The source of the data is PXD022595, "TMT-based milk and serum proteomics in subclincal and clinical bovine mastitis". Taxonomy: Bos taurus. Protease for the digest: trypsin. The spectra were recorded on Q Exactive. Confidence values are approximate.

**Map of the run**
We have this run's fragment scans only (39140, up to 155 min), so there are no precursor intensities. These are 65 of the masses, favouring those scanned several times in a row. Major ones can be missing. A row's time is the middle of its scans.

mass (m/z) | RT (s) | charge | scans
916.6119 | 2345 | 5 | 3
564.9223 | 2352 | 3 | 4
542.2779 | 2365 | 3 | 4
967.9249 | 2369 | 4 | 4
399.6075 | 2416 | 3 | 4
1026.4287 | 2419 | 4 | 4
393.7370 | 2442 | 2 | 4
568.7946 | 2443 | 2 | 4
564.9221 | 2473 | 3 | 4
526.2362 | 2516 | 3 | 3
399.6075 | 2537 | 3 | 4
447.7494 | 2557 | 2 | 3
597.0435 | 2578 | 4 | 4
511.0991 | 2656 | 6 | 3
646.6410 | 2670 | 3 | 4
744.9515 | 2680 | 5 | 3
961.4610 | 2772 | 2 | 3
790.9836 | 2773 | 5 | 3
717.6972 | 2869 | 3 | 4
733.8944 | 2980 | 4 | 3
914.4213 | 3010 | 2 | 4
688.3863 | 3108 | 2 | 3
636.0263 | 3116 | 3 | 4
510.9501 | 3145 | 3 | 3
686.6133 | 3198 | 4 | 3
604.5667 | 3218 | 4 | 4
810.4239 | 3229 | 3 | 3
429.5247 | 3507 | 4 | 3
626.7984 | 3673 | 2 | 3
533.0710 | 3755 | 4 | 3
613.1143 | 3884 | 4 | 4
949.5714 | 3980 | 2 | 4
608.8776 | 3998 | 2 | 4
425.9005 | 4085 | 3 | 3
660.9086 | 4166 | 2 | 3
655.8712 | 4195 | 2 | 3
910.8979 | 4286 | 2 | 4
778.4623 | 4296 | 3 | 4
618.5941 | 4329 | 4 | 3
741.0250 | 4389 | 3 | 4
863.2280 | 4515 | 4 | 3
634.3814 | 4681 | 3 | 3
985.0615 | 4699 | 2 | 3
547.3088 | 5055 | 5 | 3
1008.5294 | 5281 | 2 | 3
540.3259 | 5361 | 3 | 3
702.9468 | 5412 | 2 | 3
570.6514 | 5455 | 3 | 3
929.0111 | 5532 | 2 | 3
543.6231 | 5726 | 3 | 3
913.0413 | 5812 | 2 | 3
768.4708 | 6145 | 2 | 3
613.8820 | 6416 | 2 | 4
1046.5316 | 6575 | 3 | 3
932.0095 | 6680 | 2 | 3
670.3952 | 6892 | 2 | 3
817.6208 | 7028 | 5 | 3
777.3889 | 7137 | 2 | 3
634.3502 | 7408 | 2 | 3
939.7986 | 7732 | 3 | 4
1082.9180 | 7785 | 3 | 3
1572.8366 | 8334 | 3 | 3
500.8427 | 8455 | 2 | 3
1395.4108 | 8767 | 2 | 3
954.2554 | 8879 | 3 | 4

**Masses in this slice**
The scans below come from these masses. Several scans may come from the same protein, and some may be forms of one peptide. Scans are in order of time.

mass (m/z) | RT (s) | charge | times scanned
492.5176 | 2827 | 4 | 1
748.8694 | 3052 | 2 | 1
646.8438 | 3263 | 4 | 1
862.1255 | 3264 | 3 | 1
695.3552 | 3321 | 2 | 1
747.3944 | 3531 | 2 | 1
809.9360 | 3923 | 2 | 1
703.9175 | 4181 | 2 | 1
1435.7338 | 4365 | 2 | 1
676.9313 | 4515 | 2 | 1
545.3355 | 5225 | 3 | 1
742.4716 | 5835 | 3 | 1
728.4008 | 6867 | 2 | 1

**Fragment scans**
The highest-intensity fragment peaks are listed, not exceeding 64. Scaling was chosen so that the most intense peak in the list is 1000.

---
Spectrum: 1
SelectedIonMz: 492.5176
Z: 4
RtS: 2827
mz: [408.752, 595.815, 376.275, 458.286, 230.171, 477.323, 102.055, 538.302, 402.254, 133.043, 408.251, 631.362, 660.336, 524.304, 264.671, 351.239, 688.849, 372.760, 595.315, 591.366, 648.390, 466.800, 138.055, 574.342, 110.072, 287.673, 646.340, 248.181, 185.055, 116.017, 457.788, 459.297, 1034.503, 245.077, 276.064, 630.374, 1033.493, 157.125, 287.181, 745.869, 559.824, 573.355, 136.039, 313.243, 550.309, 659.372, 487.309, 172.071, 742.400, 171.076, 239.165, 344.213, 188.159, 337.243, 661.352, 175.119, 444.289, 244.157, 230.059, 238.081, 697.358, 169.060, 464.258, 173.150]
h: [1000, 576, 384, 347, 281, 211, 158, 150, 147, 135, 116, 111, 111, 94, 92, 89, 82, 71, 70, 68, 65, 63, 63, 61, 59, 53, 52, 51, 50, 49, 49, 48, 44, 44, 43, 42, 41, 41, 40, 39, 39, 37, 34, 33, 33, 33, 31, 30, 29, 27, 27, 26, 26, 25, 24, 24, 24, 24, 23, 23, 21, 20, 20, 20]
Top candidate: [TMT6plex]-NK[TMT6plex]DVC[Carbamidomethyl]DEGNTK[TMT6plex] [very strong]
Ions assigned:
  376.275 y1
  477.323 y2
  239.165 y2^2
  591.366 y3
  648.390 y4
  344.213 b1
  351.239 b2^2
  408.752 b3^2
  458.286 b4^2
  538.302 b5^2
  595.815 b6^2
  660.336 b7^2
  688.849 b8^2
  745.869 b9^2
  573.355 y3-H2O
  574.342 y3-NH3
  287.181 y3-H2O^2
  287.673 y3-NH3^2
  630.374 y4-H2O
  631.362 y4-NH3
  172.071 internal GN
  245.077 internal DE
  276.064 internal C[Carbamidomethyl]D
  102.055 imm. E
  133.043 imm. C(cam)
  230.171 intact tag

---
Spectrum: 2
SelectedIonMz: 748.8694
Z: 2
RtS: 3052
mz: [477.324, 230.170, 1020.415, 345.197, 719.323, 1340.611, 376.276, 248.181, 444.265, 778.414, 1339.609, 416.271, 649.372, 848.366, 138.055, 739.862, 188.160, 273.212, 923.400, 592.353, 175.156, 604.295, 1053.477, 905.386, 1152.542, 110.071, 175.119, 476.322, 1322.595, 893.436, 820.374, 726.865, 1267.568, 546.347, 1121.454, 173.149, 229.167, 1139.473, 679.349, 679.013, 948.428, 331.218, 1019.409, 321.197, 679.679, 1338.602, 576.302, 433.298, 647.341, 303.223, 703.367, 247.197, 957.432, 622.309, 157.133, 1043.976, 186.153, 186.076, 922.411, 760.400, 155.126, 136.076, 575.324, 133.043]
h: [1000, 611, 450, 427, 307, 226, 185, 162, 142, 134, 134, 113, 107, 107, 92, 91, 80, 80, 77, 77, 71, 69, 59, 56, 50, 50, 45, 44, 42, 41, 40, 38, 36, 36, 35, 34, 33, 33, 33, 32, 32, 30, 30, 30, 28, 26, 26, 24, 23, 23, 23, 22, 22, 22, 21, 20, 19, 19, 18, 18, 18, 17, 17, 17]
Top candidate: [TMT6plex]-DVC[Carbamidomethyl]DEGN[Deamidated]TK[TMT6plex] [very strong]
Ions assigned:
  376.276 y1
  477.324 y2
  592.353 y3
  649.372 y4
  778.414 y5
  893.436 y6
  1053.477 y7
  1152.542 y8
  345.197 b1
  444.265 b2
  604.295 b3
  719.323 b4
  848.366 b5
  905.386 b6
  1020.415 b7
  1121.454 b8
  575.324 y3-NH3
  760.400 y5-H2O
  416.271 a2
  576.302 a3
  820.374 a5
  739.862 parent-H2O^2
  133.043 imm. C(cam)
  230.170 intact tag

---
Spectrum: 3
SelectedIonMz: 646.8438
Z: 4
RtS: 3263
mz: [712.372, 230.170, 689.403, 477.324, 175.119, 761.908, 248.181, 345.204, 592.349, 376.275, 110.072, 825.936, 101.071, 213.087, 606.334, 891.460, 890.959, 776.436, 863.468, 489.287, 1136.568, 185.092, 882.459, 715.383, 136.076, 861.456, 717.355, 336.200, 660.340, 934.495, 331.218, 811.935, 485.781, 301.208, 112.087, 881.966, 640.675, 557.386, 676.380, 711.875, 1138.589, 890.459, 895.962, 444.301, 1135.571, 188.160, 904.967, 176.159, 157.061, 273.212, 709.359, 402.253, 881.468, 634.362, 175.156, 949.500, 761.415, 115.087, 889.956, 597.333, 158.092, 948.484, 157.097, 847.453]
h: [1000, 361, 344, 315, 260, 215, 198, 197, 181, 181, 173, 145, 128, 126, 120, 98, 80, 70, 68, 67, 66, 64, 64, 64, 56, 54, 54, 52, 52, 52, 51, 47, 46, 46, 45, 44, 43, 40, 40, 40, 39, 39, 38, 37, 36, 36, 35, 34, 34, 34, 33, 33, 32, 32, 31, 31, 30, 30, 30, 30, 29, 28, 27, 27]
Top candidate: [TMT6plex]-ATSPEVRPGSPDVQASSPDTK[TMT6plex] [very strong]
Ions assigned:
  376.275 y1
  477.324 y2
  592.349 y3
  689.403 y4
  345.204 y4^2
  776.436 y5
  863.468 y6
  934.495 y7
  301.208 b1
  402.253 b2
  489.287 b3
  715.383 b5
  485.781 b7^2
  606.334 b10^2
  712.372 b12^2
  761.908 b13^2
  825.936 b14^2
  861.456 b15^2
  904.967 b16^2
  948.484 b17^2
  336.200 y4-H2O^2
  597.333 b10-H2O^2
  895.962 b16-H2O^2
  273.212 a1
  157.097 internal SP-CO
  185.092 internal SP
  213.087 internal PD
  101.071 imm. Q
  112.087 imm. R-NH3
  230.170 intact tag

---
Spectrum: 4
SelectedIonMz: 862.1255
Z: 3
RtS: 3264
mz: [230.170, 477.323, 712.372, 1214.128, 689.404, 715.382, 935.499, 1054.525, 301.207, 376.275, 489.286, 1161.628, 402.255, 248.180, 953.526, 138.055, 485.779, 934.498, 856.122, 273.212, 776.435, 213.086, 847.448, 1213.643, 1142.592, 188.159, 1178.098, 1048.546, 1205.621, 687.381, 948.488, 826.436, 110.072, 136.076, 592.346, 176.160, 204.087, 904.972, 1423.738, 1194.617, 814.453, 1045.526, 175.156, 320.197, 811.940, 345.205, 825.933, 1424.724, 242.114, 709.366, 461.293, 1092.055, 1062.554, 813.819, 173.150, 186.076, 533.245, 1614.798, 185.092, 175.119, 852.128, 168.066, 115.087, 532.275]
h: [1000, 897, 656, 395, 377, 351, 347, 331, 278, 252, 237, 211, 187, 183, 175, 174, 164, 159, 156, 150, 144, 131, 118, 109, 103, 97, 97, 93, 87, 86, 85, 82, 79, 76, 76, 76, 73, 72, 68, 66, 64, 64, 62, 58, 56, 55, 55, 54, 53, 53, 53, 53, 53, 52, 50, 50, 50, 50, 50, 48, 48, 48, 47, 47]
The same neutral mass as scan 3, at another charge and at about the same time. Recurring here: scan 3's b17^2, y1, y2, y3, y4, y4^2, y5 and y7.
Top candidate: [TMT6plex]-ATSPEVRPGSPDVQASSPDTK[TMT6plex] [very strong]
Ions assigned:
  376.275 y1
  477.323 y2
  592.346 y3
  689.404 y4
  345.205 y4^2
  776.435 y5
  934.498 y7
  1062.554 y8
  1161.628 y9
  1614.798 y14
  935.499 y16^2
  1048.546 y18^2
  1092.055 y19^2
  1142.592 y20^2
  301.207 b1
  402.255 b2
  489.286 b3
  715.382 b5
  814.453 b6
  485.779 b7^2
  1423.738 b12
  712.372 b12^2
  825.933 b14^2
  904.972 b16^2
  948.488 b17^2
  1054.525 b19^2
  1045.526 y8-NH3
  953.526 b7-NH3
  1194.617 b10-NH3
  273.212 a1
  461.293 a3
  856.122 parent-H2O^3
  185.092 internal SP
  213.086 internal PD
  242.114 internal PGS
  230.170 intact tag
  826.436 b14^2 13C

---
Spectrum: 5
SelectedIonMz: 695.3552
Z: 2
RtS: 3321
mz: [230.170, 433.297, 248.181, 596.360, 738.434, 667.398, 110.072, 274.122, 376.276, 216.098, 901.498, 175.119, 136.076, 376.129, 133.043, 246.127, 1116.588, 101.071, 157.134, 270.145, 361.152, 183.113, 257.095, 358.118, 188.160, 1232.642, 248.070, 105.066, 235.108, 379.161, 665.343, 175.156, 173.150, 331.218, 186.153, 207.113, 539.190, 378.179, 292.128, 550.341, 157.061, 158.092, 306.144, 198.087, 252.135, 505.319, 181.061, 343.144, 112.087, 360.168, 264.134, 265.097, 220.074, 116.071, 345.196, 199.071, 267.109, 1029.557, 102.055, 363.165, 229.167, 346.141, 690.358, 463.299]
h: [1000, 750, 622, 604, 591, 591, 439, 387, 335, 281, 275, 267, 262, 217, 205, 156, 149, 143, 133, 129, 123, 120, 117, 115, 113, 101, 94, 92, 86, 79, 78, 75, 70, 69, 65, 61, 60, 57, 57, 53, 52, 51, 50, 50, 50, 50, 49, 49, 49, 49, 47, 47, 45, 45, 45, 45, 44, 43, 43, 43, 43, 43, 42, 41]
Top candidate: IC[Carbamidomethyl]SQYAAYGK[TMT6plex] [very strong]
Ions assigned:
  376.276 y1
  433.297 y2
  596.360 y3
  667.398 y4
  738.434 y5
  901.498 y6
  1029.557 y7
  1116.588 y8
  274.122 b2
  361.152 b3
  343.144 b3-H2O
  246.127 a2
  198.087 internal SQ-H2O
  207.113 internal YA-CO
  216.098 internal SQ
  220.074 internal C[Carbamidomethyl]S-CO
  235.108 internal YA
  248.070 internal C[Carbamidomethyl]S
  264.134 internal QY-CO
  292.128 internal QY
  306.144 internal YAA
  358.118 internal C[Carbamidomethyl]SQ-H2O
  363.165 internal QYA
  376.129 internal C[Carbamidomethyl]SQ
  379.161 internal SQY
  539.190 internal C[Carbamidomethyl]SQY
  101.071 imm. Q
  133.043 imm. C(cam)
  136.076 imm. Y
  230.170 intact tag

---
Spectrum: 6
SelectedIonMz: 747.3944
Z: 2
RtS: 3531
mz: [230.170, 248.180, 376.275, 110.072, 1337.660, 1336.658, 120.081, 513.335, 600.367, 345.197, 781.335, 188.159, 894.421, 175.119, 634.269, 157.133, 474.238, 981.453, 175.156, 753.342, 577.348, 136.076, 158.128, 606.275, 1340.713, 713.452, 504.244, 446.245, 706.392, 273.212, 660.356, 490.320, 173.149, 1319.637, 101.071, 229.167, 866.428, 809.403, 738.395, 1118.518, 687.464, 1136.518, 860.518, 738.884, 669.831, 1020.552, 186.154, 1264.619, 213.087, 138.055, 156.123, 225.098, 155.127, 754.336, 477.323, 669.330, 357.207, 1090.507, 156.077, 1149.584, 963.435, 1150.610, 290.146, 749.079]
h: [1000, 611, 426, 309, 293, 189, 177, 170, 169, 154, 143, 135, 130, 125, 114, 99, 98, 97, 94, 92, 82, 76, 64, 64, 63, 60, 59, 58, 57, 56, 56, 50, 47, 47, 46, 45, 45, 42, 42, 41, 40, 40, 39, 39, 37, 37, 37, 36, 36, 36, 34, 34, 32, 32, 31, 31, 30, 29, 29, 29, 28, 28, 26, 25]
Top candidate: [TMT6plex]-M[Oxidation]QM[Oxidation]ELSHK[TMT6plex] [strong]
Ions assigned:
  376.275 y1
  513.335 y2
  600.367 y3
  713.452 y4
  781.335 b4
  894.421 b5
  981.453 b6
  1118.518 b7
  753.342 a4
  866.428 a5
  738.395 parent-H2O^2
  738.884 parent-NH3^2
  101.071 imm. Q
  110.072 imm. H
  230.170 intact tag

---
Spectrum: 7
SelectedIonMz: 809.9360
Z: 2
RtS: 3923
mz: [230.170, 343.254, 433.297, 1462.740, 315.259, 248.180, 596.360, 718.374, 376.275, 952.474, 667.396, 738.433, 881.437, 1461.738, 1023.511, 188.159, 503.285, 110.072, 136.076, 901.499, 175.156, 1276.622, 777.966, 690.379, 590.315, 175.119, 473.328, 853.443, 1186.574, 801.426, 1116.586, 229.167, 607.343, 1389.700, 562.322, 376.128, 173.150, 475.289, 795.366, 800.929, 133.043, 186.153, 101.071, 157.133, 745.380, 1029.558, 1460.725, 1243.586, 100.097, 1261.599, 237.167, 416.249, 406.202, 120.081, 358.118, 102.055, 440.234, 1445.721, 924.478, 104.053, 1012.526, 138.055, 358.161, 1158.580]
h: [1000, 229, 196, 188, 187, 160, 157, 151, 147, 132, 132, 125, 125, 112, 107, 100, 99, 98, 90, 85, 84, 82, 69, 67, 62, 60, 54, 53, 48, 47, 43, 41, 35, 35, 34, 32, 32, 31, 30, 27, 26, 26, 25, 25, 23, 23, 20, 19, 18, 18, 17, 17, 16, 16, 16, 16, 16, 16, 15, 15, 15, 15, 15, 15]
Relative to scan 5, this peptide measures about 229.16 Da heavier. Shared peaks include that scan's y1, y2, y3, y4, y5, y6, y7 and y8. Shifted by that mass: scan 5's b2 to 503.285, b3 to 590.315.
Top candidate: [TMT6plex]-IC[Carbamidomethyl]SQYAAYGK[TMT6plex] [very strong]
Ions assigned:
  376.275 y1
  433.297 y2
  596.360 y3
  667.396 y4
  738.433 y5
  901.499 y6
  1029.558 y7
  1116.586 y8
  1276.622 y9
  343.254 b1
  503.285 b2
  590.315 b3
  718.374 b4
  881.437 b5
  952.474 b6
  1023.511 b7
  1186.574 b8
  1243.586 b9
  1012.526 y7-NH3
  315.259 a1
  475.289 a2
  562.322 a3
  690.379 a4
  853.443 a5
  924.478 a6
  1158.580 a8
  800.929 parent-H2O^2
  801.426 parent-NH3^2
  358.118 internal C[Carbamidomethyl]SQ-H2O
  376.128 internal C[Carbamidomethyl]SQ
  101.071 imm. Q
  133.043 imm. C(cam)
  136.076 imm. Y
  230.170 intact tag

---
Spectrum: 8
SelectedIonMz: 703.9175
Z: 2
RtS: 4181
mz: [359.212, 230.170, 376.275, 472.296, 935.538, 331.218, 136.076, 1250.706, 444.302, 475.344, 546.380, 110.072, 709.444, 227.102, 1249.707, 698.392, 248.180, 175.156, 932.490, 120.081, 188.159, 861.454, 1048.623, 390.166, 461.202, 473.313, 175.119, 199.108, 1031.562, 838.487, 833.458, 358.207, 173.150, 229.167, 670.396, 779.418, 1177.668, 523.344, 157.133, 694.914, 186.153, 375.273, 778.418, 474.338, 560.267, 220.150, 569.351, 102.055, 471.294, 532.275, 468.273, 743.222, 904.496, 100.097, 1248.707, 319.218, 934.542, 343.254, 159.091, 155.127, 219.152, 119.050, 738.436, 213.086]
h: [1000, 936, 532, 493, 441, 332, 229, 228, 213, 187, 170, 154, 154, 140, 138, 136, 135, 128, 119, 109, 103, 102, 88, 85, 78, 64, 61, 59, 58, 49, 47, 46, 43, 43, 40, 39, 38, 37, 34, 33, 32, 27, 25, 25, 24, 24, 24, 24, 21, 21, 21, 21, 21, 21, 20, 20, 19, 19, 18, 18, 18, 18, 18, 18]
Top candidate: [TMT6plex]-ELPEYAVK[TMT6plex] [very strong]
Ions assigned:
  376.275 y1
  475.344 y2
  546.380 y3
  709.444 y4
  838.487 y5
  935.538 y6
  468.273 y6^2
  1048.623 y7
  359.212 b1
  472.296 b2
  569.351 b3
  698.392 b4
  861.454 b5
  932.490 b6
  1031.562 b7
  331.218 a1
  444.302 a2
  670.396 a4
  833.458 a5
  904.496 a6
  694.914 parent-H2O^2
  199.108 internal PE-CO
  227.102 internal PE
  390.166 internal PEY
  461.202 internal PEYA
  560.267 internal PEYAV
  102.055 imm. E
  136.076 imm. Y
  230.170 intact tag

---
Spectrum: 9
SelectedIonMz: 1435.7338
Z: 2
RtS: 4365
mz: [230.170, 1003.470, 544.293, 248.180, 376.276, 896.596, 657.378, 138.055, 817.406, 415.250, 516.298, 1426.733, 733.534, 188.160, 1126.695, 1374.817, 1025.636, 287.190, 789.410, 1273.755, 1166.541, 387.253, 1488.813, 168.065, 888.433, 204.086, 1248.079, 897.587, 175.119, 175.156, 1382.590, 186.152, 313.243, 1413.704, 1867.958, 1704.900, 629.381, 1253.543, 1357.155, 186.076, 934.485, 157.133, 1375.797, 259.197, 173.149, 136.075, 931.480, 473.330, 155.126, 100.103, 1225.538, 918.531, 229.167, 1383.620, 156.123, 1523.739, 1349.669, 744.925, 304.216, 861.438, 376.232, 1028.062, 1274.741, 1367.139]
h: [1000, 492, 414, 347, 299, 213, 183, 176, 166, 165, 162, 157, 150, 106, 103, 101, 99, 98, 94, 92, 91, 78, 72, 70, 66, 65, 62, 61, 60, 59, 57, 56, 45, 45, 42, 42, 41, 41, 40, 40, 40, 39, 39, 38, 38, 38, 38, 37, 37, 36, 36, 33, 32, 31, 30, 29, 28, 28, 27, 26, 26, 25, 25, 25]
Top candidate: [TMT6plex]-GQELC[Carbamidomethyl]ADYSENTFTEYK[TMT6plex]K[TMT6plex] [very strong]
Ions assigned:
  376.276 y1
  733.534 y2
  896.596 y3
  1025.636 y4
  1126.695 y5
  1273.755 y6
  1374.817 y7
  1704.900 y10
  1867.958 y11
  934.485 y11^2
  287.190 b1
  415.250 b2
  544.293 b3
  657.378 b4
  817.406 b5
  888.433 b6
  1003.470 b7
  1166.541 b8
  1253.543 b9
  1382.590 b10
  1248.079 b17^2
  259.197 a1
  387.253 a2
  516.298 a3
  629.381 a4
  789.410 a5
  1426.733 parent-H2O^2
  136.075 imm. Y
  230.170 intact tag

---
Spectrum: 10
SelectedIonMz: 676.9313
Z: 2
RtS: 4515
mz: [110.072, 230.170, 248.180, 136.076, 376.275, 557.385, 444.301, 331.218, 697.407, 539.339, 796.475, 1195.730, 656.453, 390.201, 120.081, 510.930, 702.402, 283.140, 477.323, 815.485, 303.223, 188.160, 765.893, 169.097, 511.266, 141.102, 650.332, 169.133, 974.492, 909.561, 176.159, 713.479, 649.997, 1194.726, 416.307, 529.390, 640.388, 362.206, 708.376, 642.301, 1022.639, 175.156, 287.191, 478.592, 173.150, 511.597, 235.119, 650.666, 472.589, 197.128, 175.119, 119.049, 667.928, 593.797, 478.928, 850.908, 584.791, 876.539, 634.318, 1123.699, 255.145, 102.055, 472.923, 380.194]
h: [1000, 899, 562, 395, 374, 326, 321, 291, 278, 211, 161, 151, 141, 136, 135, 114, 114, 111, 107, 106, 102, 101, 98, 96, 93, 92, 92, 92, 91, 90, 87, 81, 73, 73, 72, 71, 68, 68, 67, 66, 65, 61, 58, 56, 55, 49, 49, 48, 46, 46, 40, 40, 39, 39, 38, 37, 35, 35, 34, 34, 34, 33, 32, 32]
Top candidate: [TMT6plex]-TLLVGYTK[TMT6plex] [very strong]
Ions assigned:
  376.275 y1
  477.323 y2
  640.388 y3
  697.407 y4
  796.475 y5
  909.561 y6
  1022.639 y7
  331.218 b1
  444.301 b2
  557.385 b3
  656.453 b4
  713.479 b5
  876.539 b6
  303.223 a1
  416.307 a2
  529.390 a3
  667.928 parent-H2O^2
  136.076 imm. Y
  230.170 intact tag

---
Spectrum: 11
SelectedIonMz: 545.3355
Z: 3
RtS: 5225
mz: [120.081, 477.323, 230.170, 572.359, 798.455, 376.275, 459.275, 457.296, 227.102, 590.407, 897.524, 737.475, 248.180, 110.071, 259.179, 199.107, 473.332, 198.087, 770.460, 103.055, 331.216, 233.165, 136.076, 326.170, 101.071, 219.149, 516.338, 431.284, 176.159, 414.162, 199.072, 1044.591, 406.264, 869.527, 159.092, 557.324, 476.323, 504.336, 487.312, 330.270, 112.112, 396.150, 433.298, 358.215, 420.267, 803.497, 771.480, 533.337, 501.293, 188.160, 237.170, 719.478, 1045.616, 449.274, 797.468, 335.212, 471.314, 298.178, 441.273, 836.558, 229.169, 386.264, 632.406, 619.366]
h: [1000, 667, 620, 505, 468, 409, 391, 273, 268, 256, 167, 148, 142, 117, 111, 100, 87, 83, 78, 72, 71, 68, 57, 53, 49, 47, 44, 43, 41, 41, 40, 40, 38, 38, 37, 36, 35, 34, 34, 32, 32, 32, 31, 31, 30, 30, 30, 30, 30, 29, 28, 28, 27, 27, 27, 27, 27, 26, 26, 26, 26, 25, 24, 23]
Top candidate: [TMT6plex]-TQIPEVFLTK[TMT6plex] [very strong]
Ions assigned:
  376.275 y1
  477.323 y2
  590.407 y3
  737.475 y4
  331.216 b1
  459.275 b2
  572.359 b3
  798.455 b5
  897.524 b6
  1044.591 b7
  1045.616 y7-NH3
  431.284 a2
  770.460 a5
  869.527 a6
  199.107 internal PE-CO
  227.102 internal PE
  326.170 internal PEV
  101.071 imm. Q
  120.081 imm. F
  230.170 intact tag

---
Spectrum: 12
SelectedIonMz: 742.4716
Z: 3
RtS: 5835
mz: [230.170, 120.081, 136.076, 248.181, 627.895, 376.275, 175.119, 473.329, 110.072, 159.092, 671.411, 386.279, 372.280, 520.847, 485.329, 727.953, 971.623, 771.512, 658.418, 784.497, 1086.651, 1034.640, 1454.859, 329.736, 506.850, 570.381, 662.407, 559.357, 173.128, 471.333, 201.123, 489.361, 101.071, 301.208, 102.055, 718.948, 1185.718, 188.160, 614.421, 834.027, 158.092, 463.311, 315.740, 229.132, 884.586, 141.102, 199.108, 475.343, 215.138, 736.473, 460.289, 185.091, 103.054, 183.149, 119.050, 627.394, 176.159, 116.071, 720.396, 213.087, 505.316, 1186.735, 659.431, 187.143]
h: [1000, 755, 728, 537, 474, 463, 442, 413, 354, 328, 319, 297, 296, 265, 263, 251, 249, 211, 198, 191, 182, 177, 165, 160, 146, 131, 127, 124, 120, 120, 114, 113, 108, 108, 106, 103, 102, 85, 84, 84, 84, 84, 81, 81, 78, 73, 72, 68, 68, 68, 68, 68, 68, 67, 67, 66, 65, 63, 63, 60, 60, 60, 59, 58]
Top candidate: [TMT6plex]-AK[TMT6plex]LPTAVDSLLVVTLAR [very strong]
Ions assigned:
  175.119 y1
  460.289 y4
  559.357 y5
  771.512 y7
  884.586 y8
  971.623 y9
  1086.651 y10
  1185.718 y11
  1454.859 y14
  301.208 b1
  329.736 b2^2
  386.279 b3^2
  485.329 b5^2
  520.847 b6^2
  570.381 b7^2
  627.895 b8^2
  671.411 b9^2
  727.953 b10^2
  784.497 b11^2
  834.027 b12^2
  158.092 y1-NH3
  229.132 y2-NH3
  662.407 b9-H2O^2
  718.948 b10-H2O^2
  736.473 parent-H2O^3
  230.170 intact tag

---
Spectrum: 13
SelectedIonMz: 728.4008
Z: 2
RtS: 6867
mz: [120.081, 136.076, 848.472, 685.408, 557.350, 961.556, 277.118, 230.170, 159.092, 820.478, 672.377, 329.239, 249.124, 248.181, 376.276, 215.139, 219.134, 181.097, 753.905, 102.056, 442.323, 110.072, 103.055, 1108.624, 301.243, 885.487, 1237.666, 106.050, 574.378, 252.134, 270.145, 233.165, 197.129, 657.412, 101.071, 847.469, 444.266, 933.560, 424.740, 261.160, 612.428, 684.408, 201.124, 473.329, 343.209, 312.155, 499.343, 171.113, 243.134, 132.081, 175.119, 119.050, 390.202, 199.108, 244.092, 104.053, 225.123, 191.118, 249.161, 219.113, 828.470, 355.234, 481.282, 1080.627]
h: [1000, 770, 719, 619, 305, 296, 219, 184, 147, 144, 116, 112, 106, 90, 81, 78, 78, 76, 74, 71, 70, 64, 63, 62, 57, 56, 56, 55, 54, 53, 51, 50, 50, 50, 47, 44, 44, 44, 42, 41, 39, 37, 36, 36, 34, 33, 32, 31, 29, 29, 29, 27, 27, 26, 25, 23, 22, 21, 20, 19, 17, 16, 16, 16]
Top candidate: [TMT6plex]-VLDQYIFELS [very strong]
Ions assigned:
  106.050 y1
  219.134 y2
  329.239 b1
  442.323 b2
  557.350 b3
  685.408 b4
  848.472 b5
  961.556 b6
  1108.624 b7
  1237.666 b8
  201.124 y2-H2O
  301.243 a1
  657.412 a4
  820.478 a5
  933.560 a6
  1080.627 a7
  215.139 internal EL-CO
  225.123 internal EL-H2O
  233.165 internal IF-CO
  243.134 internal EL
  244.092 internal DQ
  249.124 internal FE-CO
  261.160 internal IF
  277.118 internal FE
  390.202 internal IFE
  101.071 imm. Q
  102.056 imm. E
  120.081 imm. F
  136.076 imm. Y
  230.170 intact tag

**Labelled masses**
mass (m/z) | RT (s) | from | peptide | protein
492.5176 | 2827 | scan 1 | [TMT6plex]-NK[TMT6plex]DVC[Carbamidomethyl]DEGNTK[TMT6plex] | GC
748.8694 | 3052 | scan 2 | [TMT6plex]-DVC[Carbamidomethyl]DEGN[Deamidated]TK[TMT6plex] | GC
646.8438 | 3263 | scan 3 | [TMT6plex]-ATSPEVRPGSPDVQASSPDTK[TMT6plex] | PGLYRP2
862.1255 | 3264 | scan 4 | [TMT6plex]-ATSPEVRPGSPDVQASSPDTK[TMT6plex] | PGLYRP2
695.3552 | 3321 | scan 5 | IC[Carbamidomethyl]SQYAAYGK[TMT6plex] | GC
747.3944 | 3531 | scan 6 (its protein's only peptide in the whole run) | [TMT6plex]-M[Oxidation]QM[Oxidation]ELSHK[TMT6plex] | MAD1L1 (rests on one peptide)
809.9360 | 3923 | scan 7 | [TMT6plex]-IC[Carbamidomethyl]SQYAAYGK[TMT6plex] | GC
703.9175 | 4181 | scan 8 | [TMT6plex]-ELPEYAVK[TMT6plex] | GC
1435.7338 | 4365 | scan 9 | [TMT6plex]-GQELC[Carbamidomethyl]ADYSENTFTEYK[TMT6plex]K[TMT6plex] | GC
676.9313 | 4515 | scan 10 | [TMT6plex]-TLLVGYTK[TMT6plex] | GC
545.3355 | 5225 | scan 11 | [TMT6plex]-TQIPEVFLTK[TMT6plex] | GC
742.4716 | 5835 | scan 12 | [TMT6plex]-AK[TMT6plex]LPTAVDSLLVVTLAR | PGLYRP2
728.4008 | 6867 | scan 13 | [TMT6plex]-VLDQYIFELS | GC

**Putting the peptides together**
- Scans 1, 2, 5, 7, 8, 9, 10, 11 and 13: 8 peptides of Vitamin D-binding protein (GC, Q3MHN5). These scans cover residues 173-180, 219-228, 276-283, 330-350, 353-362 and 402-419 of its 474 residues.
- Scans 3, 4 and 12: 2 peptides of Peptidoglycan recognition protein 1 (PGLYRP2, E1BH94). These scans cover residues 203-240 of its 591 residues.